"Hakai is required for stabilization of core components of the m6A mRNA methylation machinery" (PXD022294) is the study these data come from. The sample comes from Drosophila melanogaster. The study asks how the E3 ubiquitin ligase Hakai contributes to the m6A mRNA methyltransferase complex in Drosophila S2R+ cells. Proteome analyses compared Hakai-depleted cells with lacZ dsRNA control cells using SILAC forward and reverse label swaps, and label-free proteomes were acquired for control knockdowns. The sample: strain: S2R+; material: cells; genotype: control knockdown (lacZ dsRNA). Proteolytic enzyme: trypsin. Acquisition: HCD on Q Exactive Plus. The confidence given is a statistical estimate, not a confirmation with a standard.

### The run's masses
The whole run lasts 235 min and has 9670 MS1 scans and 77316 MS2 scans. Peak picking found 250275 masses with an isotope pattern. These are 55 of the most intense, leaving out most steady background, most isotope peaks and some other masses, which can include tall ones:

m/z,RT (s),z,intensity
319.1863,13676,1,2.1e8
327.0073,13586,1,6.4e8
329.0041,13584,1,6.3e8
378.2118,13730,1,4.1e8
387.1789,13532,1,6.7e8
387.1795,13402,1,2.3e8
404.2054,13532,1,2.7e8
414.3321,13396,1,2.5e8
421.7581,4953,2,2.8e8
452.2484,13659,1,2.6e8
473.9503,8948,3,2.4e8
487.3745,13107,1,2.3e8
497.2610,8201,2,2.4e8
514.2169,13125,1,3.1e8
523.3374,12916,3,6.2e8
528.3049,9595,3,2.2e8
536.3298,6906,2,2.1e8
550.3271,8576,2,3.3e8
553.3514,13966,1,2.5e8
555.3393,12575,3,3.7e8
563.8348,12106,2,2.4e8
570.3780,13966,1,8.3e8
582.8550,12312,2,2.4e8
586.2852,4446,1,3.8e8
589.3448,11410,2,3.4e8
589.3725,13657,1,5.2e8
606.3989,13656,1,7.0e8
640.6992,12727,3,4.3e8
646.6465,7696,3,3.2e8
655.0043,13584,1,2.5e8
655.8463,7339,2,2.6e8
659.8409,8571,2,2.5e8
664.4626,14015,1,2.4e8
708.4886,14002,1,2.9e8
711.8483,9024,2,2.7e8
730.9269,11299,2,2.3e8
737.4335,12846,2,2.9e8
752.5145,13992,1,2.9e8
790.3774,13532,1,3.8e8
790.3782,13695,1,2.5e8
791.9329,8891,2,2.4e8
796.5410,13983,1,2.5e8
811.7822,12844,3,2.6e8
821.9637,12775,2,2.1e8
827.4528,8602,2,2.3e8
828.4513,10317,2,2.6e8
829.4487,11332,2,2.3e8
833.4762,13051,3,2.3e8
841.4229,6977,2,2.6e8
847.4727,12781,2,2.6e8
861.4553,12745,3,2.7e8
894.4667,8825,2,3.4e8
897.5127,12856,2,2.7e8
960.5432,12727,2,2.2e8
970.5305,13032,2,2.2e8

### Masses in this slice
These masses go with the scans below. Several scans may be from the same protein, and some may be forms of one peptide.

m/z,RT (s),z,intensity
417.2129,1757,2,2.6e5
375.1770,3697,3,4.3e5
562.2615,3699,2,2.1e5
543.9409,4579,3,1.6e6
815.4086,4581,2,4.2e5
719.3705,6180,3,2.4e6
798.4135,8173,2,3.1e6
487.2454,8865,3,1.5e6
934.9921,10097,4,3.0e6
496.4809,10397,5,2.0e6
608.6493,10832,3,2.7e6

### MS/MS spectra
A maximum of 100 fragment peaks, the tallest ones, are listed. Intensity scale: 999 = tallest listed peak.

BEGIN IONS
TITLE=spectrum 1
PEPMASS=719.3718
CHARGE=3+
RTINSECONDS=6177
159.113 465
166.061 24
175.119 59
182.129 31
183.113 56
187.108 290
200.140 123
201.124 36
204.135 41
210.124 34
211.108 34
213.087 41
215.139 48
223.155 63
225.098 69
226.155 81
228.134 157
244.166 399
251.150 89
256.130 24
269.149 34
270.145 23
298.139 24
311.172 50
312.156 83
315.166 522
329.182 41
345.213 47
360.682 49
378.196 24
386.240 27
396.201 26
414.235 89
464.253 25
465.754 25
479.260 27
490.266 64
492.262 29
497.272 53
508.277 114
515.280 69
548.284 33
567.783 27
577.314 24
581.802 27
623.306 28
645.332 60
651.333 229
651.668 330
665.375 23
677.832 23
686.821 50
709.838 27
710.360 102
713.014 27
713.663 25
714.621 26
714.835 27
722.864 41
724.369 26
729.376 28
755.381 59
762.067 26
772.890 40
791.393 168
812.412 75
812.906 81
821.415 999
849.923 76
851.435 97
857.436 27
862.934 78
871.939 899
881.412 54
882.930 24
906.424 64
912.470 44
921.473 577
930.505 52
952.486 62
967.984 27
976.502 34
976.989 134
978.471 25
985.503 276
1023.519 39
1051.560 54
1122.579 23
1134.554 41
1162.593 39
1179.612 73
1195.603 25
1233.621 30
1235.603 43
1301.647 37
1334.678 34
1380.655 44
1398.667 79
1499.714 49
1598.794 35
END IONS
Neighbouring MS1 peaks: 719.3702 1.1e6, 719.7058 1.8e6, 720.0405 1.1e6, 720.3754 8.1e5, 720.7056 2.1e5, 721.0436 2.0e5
Sequence: SVQVTPSRPLNADAPDYTPK (very high, 99%)
From: Protein tudor (tud, P25823)
Annotation: a2 159.113, int(VT-H2O) 183.113, b2 187.108, int(VQ-CO) 200.140, int(VT) 201.124, int(PD) 213.087, y2-H2O 226.155, int(VQ) 228.134, y2 244.166, b3-NH3 298.139, int(QVT-H2O) 311.172, y5(2+) 312.156, b3 315.166, int(QVT) 329.182, y3 345.213, y6(2+) 360.682, a4 386.240, y7(2+) 396.201, b4 414.235, y4-H2O 490.266, b5-H2O 497.272, y4 508.277, b5 515.280, y5 623.306, int(PSRPLN) 665.375, b14-NH3(2+) 710.360, y13(2+) 729.376, y14(2+) 772.890, y7 791.393, y15-H2O(2+) 812.412, y15-NH3(2+) 812.906, y15(2+) 821.415, y16-H2O(2+) 862.934, y16(2+) 871.939, y8 906.424, y17-H2O(2+) 912.470, y17(2+) 921.473, y18-H2O(2+) 976.502, y18-NH3(2+) 976.989, y18(2+) 985.503, y12 1301.647

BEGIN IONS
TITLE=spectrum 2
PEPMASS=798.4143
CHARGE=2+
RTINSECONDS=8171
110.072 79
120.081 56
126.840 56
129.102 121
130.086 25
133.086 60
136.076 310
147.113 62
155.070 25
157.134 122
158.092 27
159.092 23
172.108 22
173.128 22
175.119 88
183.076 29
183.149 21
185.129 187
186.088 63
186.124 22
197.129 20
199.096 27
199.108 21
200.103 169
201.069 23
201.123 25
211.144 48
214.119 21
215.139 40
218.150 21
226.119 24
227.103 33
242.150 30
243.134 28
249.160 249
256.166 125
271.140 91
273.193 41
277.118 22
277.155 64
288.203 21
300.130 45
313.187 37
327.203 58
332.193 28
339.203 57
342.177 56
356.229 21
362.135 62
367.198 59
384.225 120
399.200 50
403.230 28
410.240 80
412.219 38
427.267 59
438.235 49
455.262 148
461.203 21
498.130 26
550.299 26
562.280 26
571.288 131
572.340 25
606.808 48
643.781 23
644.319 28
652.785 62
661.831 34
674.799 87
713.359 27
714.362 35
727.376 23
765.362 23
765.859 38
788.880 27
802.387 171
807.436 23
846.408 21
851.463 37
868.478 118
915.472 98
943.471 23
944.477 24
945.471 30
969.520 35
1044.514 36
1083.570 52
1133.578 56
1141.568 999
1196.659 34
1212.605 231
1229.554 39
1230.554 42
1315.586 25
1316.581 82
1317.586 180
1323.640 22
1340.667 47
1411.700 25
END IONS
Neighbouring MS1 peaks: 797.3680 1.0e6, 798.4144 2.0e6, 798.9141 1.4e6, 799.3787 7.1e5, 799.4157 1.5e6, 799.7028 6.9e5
Sequence: ALAQAPELGTAC(nem)VAR (very high, 99%)
From: Protein tudor (tud, P25823)
Annotation: a2 157.134, y1-NH3 158.092, int(AQ-CO) 172.108, y1 175.119, b2 185.129, int(PE-CO) 199.108, int(AQ) 200.103, int(EL-CO) 215.139, int(PE) 227.103, int(EL) 243.134, b3 256.166, int(AQA) 271.140, int(LAQ) 313.187, a4 356.229, b4-NH3 367.198, b4 384.225, a5 427.267, b5-NH3 438.235, b5 455.262, y10-H2O(2+) 562.280, y10(2+) 571.288, y11(2+) 606.808, y5 644.319, y12-H2O(2+) 661.831, y7 802.387, b9 851.463, y8 915.472, y9 1044.514, y10 1141.568, y11 1212.605, y12-NH3 1323.640, y12 1340.667, y13 1411.700
Probable co-eluting peptide: NANVLNTPPVDELAK, charge 2, m/z 797.92; its peaks: y1 147.113, b2 186.088, y2 218.150, b3 300.130, b4 399.200, b7 727.376, y8 868.478, y9 969.520, y10 1083.570, y11 1196.659

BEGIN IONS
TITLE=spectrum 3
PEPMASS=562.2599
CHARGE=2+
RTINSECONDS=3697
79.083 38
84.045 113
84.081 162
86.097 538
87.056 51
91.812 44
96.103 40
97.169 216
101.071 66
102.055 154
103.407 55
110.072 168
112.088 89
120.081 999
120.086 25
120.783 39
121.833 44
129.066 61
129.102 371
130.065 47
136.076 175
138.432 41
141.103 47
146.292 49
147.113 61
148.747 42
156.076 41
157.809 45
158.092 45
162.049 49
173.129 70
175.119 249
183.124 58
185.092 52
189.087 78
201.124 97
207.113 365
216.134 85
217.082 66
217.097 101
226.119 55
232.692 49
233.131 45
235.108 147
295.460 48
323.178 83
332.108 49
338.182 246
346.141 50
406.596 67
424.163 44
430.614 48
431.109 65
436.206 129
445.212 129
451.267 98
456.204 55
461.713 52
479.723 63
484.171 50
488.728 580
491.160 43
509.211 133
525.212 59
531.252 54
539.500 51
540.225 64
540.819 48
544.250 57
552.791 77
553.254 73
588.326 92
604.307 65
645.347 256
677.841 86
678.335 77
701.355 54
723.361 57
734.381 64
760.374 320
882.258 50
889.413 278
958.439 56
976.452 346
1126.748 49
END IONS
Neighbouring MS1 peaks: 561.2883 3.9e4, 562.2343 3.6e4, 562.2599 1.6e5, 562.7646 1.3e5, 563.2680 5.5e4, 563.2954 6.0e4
Sequence: FSEDGHLYR (very high, 99%)
From: Protein tudor (tud, P25823)
Annotation: imm E-H2O 84.045, imm L/I 86.097, imm E 102.055, imm H 110.072, imm R-NH3 112.088, imm F 120.081, imm Y 136.076, y1-NH3 158.092, y1 175.119, int(SE-CO) 189.087, a2 207.113, int(SE) 217.082, b2-H2O 217.097, b2 235.108, y5(2+) 323.178, int(SED) 332.108, y2 338.182, b3-H2O 346.141, y7-H2O(2+) 436.206, y7(2+) 445.212, y3 451.267, y8-H2O(2+) 479.723, y8(2+) 488.728, precursor-H2O(2+) 553.254, y4 588.326, y5 645.347, y6 760.374, y7 889.413, y8-H2O 958.439, y8 976.452

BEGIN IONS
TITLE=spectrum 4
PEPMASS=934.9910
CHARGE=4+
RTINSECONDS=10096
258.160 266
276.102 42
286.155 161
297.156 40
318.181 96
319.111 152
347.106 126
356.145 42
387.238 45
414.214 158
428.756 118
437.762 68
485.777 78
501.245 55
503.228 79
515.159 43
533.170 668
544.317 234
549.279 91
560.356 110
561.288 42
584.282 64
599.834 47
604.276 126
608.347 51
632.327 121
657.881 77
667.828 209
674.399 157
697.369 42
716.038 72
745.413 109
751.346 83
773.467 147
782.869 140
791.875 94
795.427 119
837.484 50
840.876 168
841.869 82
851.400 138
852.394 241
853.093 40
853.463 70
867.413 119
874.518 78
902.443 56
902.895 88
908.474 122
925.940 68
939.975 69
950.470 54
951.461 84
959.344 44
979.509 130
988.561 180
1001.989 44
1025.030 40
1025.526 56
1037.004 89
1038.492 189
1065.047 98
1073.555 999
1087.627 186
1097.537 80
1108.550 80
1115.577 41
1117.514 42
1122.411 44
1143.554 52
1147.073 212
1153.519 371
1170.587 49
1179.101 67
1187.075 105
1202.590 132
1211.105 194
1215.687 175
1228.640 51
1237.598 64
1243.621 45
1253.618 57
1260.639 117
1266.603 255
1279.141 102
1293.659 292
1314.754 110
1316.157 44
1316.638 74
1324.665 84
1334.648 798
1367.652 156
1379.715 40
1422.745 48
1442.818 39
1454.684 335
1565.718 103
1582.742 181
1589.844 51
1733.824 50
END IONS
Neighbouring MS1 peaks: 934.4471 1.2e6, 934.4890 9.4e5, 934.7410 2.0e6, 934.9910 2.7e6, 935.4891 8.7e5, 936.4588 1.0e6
Sequence: HLPLVNVTNVQVQM(ox)PGLNNTQKPVFVSTNPYNR isolated at M+2 (very high, 99%)
From: Protein tudor (tud, P25823)
Annotation: b7(2+) 387.238, b8-H2O(2+) 428.756, b8(2+) 437.762, b9-H2O(2+) 485.777, int(QVQM(ox)) 503.228, b10(2+) 544.317, y4 549.279, b5 560.356, b11-NH3(2+) 599.834, b11(2+) 608.347, b12(2+) 657.881, b6 674.399, y19(3+) 716.038, b7 773.467, b14(2+) 795.427, y7 851.400, b8 874.518, y16(2+) 939.975, y8 950.470, b9 988.561, y18(2+) 1025.030, y18(2+) isotope 1025.526, y19-NH3(2+) 1065.047, y19(2+) 1073.555, b10 1087.627, y9 1097.537, y20(2+) 1147.073, y21-CH4SO(2+) 1179.101, y21-NH3(2+) 1202.590, y21(2+) 1211.105, b11 1215.687, y22-CH4SO(2+) 1228.640, y22(2+) 1260.639, y11 1293.659, b12 1314.754, y23-NH3(2+) 1316.157, y23(2+) 1324.665, b13 1442.818, b14 1589.844

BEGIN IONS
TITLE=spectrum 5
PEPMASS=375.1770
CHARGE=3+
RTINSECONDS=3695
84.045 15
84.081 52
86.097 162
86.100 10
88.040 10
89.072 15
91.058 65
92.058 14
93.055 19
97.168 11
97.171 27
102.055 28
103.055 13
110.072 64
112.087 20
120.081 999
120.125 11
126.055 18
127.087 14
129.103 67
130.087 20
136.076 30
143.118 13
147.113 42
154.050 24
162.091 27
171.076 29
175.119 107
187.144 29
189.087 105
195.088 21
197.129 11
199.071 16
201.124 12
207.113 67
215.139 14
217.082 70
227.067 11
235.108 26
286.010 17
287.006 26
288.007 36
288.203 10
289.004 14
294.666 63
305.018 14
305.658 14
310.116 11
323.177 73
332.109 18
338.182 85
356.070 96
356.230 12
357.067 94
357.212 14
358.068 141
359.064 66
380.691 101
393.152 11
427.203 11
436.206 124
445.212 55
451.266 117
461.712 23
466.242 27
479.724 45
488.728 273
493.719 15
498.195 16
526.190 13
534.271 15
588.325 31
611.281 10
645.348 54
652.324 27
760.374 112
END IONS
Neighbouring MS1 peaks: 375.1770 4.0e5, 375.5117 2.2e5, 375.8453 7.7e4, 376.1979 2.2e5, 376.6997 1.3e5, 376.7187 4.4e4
Same neutral mass as scan 3, in a different charge state and at about the same time. The peaks in common include scan 3's y2, y3, y4, y5, y5(2+), y6, y7(2+) and y8(2+).
Sequence: FSEDGHLYR (very high, 99%)
From: Protein tudor (tud, P25823)
Annotation: imm E-H2O 84.045, imm L/I 86.097, imm D 88.040, imm E 102.055, imm H 110.072, imm R-NH3 112.087, imm F 120.081, imm Y 136.076, y1 175.119, int(SE-CO) 189.087, int(GH) 195.088, int(SE-H2O) 199.071, a2 207.113, int(SE) 217.082, b2 235.108, y4(2+) 294.666, int(DGH) 310.116, y5(2+) 323.177, int(SED) 332.109, y2 338.182, y6(2+) 380.691, y7-H2O(2+) 436.206, y7(2+) 445.212, y3 451.266, y8-H2O(2+) 479.724, y8(2+) 488.728, y4 588.325, y5 645.348, y6 760.374

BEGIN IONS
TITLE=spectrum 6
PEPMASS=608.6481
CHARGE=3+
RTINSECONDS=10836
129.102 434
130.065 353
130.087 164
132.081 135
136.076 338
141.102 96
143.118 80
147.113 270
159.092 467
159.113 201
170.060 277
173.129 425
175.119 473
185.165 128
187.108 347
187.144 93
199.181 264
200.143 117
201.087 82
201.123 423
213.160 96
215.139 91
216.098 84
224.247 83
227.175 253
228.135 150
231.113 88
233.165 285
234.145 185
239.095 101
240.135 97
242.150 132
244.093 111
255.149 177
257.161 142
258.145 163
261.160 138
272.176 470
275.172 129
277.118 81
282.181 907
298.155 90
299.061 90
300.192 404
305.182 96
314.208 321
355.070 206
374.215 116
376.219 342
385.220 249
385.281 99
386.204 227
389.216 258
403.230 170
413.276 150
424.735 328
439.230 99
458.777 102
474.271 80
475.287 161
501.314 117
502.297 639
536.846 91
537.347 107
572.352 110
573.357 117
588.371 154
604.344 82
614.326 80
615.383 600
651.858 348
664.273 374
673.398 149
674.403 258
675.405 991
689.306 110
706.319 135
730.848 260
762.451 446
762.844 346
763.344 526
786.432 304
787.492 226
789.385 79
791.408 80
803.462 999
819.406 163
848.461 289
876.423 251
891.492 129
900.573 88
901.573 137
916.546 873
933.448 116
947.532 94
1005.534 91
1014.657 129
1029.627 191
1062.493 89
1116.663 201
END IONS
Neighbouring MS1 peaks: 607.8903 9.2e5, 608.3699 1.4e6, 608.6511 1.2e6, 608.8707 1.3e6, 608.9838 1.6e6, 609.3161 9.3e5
Sequence: WKDFELNEFLVQQK (very high, 99%)
From: Protein tudor (tud, P25823)
Annotation: y1-H2O 129.102, y1-NH3 130.087, y1 147.113, imm W 159.092, y2-H2O 257.161, y2-NH3 258.145, y2 275.172, b2-NH3 298.155, y3-H2O 385.220, y3-NH3 386.204, y3 403.230, y4 502.297, y5 615.383, b5 706.319, y6 762.451, a6 791.408, b6 819.406, y7 891.492, b7 933.448, y8 1005.534, b8 1062.493

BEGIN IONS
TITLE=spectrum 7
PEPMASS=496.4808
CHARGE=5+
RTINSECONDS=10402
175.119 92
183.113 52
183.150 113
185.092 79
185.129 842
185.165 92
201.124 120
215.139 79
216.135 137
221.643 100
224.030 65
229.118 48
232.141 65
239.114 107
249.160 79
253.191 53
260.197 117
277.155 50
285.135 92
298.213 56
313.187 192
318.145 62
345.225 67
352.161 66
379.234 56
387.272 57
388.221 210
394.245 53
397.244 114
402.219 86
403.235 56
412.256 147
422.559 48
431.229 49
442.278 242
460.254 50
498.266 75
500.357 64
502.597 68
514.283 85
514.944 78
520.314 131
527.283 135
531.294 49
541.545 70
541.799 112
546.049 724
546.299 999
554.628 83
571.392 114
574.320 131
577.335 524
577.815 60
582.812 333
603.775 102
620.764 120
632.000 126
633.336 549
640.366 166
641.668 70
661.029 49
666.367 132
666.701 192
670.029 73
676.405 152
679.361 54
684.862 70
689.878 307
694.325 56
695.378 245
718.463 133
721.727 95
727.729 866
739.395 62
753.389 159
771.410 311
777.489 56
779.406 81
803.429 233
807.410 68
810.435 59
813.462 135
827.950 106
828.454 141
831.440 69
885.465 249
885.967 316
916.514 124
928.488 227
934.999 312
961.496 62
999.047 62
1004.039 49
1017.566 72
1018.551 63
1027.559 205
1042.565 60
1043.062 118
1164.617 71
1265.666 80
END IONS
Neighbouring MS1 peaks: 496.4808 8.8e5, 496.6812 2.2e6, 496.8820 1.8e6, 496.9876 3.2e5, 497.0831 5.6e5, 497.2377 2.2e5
Sequence: IALPSKVDLYITHVDHVGPYLK (very high, 99%)
From: Protein tudor (tud, P25823)
Annotation: int(PS) 185.092, b2 185.129, int(DL-CO) 201.124, int(IT) 215.139, int(SK) 216.135, int(DL) 229.118, int(TH) 239.114, int(LY-CO) 249.160, y2 260.197, int(LY) 277.155, b3 298.213, int(PSK) 313.187, int(GPY) 318.145, int(HVD) 352.161, int(PSKV) 412.256, y11(3+) 422.559, int(GPYL) 431.229, y12(3+) 460.254, y9(2+) 514.283, y4 520.314, int(PSKVD) 527.283, y5 577.335, y10(2+) 582.812, y11(2+) 633.336, int(PSKVDL) 640.366, y17(3+) 666.367, y17(3+) isotope 666.701, y6 676.405, y12(2+) 689.878, y18(3+) 695.378, y19(3+) 727.729, y13(2+) 771.410, y7 813.462, y14(2+) 827.950, y14(2+) isotope 828.454, y15(2+) 885.465, y15(2+) isotope 885.967, y8 928.488, y16(2+) 934.999, y17(2+) 999.047, y9 1027.559, y18(2+) 1042.565, y18(2+) isotope 1043.062, y10 1164.617, y11 1265.666

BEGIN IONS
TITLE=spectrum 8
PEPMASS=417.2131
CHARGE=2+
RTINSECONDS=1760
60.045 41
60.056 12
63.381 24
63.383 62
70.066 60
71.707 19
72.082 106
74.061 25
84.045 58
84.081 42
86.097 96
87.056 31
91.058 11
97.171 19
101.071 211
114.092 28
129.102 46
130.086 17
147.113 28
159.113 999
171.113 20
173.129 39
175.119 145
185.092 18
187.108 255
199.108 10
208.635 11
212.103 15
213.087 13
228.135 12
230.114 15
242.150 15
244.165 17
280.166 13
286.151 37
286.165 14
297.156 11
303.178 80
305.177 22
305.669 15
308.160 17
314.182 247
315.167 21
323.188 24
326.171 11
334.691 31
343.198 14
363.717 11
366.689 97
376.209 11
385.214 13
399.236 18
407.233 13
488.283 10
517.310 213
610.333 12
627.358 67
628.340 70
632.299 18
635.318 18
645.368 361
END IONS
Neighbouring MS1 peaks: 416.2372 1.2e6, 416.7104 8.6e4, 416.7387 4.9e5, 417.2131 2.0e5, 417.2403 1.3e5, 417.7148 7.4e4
Sequence: TPM(ox)EIAR (high, 90%)
From: Protein tudor (tud, P25823)
Annotation: imm P 70.066, a1 74.061, imm E-H2O 84.045, imm L/I 86.097, a2 171.113, y1 175.119, b2 199.108, y6-CH4SO(2+) 334.691, y6(2+) 366.689, precursor-CH4SO(2+) 385.214, y4 488.283, y5 635.318

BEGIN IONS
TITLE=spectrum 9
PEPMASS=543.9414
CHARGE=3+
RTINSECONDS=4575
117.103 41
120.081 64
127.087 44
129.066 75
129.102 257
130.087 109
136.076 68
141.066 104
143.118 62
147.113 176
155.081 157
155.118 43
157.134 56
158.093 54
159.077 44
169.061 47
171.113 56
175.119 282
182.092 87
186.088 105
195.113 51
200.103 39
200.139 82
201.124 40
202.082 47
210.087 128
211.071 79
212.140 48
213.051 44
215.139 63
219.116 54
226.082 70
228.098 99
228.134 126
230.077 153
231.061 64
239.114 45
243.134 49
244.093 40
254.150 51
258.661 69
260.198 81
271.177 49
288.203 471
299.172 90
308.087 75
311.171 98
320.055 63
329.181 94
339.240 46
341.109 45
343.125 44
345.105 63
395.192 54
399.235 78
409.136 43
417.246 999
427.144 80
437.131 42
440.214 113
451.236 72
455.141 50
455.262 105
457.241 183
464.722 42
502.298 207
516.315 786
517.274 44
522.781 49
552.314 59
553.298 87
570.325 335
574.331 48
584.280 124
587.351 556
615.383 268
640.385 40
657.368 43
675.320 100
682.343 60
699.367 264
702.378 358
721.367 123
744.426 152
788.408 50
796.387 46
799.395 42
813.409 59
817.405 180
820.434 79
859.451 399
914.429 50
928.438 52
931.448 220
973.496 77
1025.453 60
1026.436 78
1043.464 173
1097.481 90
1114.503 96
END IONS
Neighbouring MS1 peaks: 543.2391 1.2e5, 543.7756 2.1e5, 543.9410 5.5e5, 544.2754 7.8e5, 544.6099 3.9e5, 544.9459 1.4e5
Sequence: KAEQLENDDAVEIR (very high, 99%)
From: Protein tudor (tud, P25823)
Annotation: int(AV-CO) 143.118, y1-NH3 158.093, int(AV) 171.113, y1 175.119, b2 200.139, int(ND-CO) 202.082, int(LE-CO) 215.139, int(EN-H2O) 226.082, int(ND) 230.077, int(DD) 231.061, int(LE) 243.134, int(EN) 244.093, y4(2+) 258.661, y2-NH3 271.177, y2 288.203, b3-H2O 311.171, b3 329.181, int(NDD) 345.105, y3-H2O 399.235, y3 417.246, b4-NH3 440.214, b4 457.241, b8(2+) 464.722, y4 516.315, b5-H2O 552.314, b5-NH3 553.298, b5 570.325, y5 587.351, b6-NH3 682.343, b6 699.367, y6 702.378, b7-NH3 796.387, y7-H2O 799.395, b7 813.409, y7 817.405, y8-NH3 914.429, b8 928.438, y8 931.448, b9-H2O 1025.453, b9-NH3 1026.436, b9 1043.464, b10-NH3 1097.481, b10 1114.503

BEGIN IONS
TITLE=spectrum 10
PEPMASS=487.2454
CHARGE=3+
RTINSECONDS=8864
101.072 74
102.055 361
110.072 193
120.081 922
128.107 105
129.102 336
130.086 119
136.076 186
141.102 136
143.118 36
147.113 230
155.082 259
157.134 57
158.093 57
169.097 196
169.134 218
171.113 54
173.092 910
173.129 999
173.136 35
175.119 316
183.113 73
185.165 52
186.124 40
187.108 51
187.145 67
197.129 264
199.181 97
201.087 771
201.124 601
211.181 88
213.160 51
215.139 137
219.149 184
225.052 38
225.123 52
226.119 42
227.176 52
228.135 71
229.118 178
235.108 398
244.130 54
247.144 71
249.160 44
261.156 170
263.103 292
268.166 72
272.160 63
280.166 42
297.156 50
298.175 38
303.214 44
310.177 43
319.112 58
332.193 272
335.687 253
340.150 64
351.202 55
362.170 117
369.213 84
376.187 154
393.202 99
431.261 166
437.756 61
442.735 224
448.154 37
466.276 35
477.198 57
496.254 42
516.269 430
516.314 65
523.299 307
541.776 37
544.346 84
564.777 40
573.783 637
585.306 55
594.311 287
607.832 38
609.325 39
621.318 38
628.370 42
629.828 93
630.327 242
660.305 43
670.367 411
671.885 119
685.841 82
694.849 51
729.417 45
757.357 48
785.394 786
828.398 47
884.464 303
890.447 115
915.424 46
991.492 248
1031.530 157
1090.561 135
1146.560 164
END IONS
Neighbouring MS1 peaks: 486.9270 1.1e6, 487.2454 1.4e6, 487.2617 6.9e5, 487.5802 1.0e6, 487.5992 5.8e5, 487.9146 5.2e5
Sequence: AEIDFVDFGYKR (very high, 99%)
From: Protein tudor (tud, P25823)
Annotation: imm E 102.055, imm F 120.081, imm Y 136.076, y1-NH3 158.093, a2 173.092, y1 175.119, b2 201.087, int(ID-CO) 201.124, int(FV-CO) 219.149, int(ID) 229.118, int(DF-CO) 235.108, int(FV) 247.144, int(DF) 263.103, y2 303.214, y5(2+) 335.687, int(DFV) 362.170, int(IDF) 376.187, y6(2+) 393.202, y7(2+) 442.735, y3 466.276, int(DFVD) 477.198, int(FGYK) 496.254, y8(2+) 516.269, y4 523.299, y9-H2O(2+) 564.777, y9(2+) 573.783, y10-H2O(2+) 621.318, y10(2+) 630.327, y5 670.367, y11-H2O(2+) 685.841, y11(2+) 694.849, y6 785.394, y7 884.464, y8 1031.530, y9 1146.560

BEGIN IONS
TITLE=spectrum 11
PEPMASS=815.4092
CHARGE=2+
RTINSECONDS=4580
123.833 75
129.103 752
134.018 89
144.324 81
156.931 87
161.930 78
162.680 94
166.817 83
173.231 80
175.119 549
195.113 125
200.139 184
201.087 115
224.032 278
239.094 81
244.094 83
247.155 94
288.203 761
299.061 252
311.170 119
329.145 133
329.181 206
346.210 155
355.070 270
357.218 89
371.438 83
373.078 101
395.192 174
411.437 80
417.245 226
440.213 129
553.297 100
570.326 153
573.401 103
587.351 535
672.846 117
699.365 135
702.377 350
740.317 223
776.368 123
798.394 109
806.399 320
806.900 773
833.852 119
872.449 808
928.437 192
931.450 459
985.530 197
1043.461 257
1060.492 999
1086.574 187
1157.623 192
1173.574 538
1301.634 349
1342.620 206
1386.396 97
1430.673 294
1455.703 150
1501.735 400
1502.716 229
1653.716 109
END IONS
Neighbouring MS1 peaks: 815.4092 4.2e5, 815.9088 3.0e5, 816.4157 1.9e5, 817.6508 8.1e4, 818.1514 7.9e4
Same neutral mass as scan 9, at another charge and at about the same time. Recurring here: scan 9's b8, b9, y1, y2, y3, y5, y6 and y8.
Sequence: KAEQLENDDAVEIR (very high, 99%)
From: Protein tudor (tud, P25823)
Annotation: y1 175.119, b2 200.139, int(AE) 201.087, int(EN) 244.094, y2 288.203, b3-H2O 311.170, int(AEQ) 329.145, b3 329.181, y3 417.245, b4-NH3 440.213, b5-NH3 553.297, b5 570.326, y5 587.351, b6 699.365, y6 702.377, precursor-H2O(2+) 806.399, precursor-NH3(2+) 806.900, b8 928.437, y8 931.450, b9 1043.461, y9 1060.492, y10 1173.574, y11 1301.634, b12 1342.620, y12 1430.673, b13 1455.703

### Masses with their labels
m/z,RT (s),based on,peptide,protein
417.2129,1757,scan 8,TPM(ox)EIAR,tud
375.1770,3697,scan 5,FSEDGHLYR,tud
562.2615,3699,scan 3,FSEDGHLYR,tud
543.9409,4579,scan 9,KAEQLENDDAVEIR,tud
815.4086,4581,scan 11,KAEQLENDDAVEIR,tud
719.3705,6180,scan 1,SVQVTPSRPLNADAPDYTPK,tud
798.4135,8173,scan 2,ALAQAPELGTAC(nem)VAR,tud
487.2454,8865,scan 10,AEIDFVDFGYKR,tud
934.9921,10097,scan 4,HLPLVNVTNVQVQM(ox)PGLNNTQKPVFVSTNPYNR isolated at M+2,tud
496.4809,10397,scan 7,IALPSKVDLYITHVDHVGPYLK,tud
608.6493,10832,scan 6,WKDFELNEFLVQQK,tud

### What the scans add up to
- Scans 1, 2, 3, 4, 5, 6, 7, 8, 9, 10 and 11: 9 peptides of Protein tudor (tud, P25823). These scans cover residues 7-28, 106-117, 188-201, 241-247, 265-317, 451-474 and 589-602 of its 2515 residues.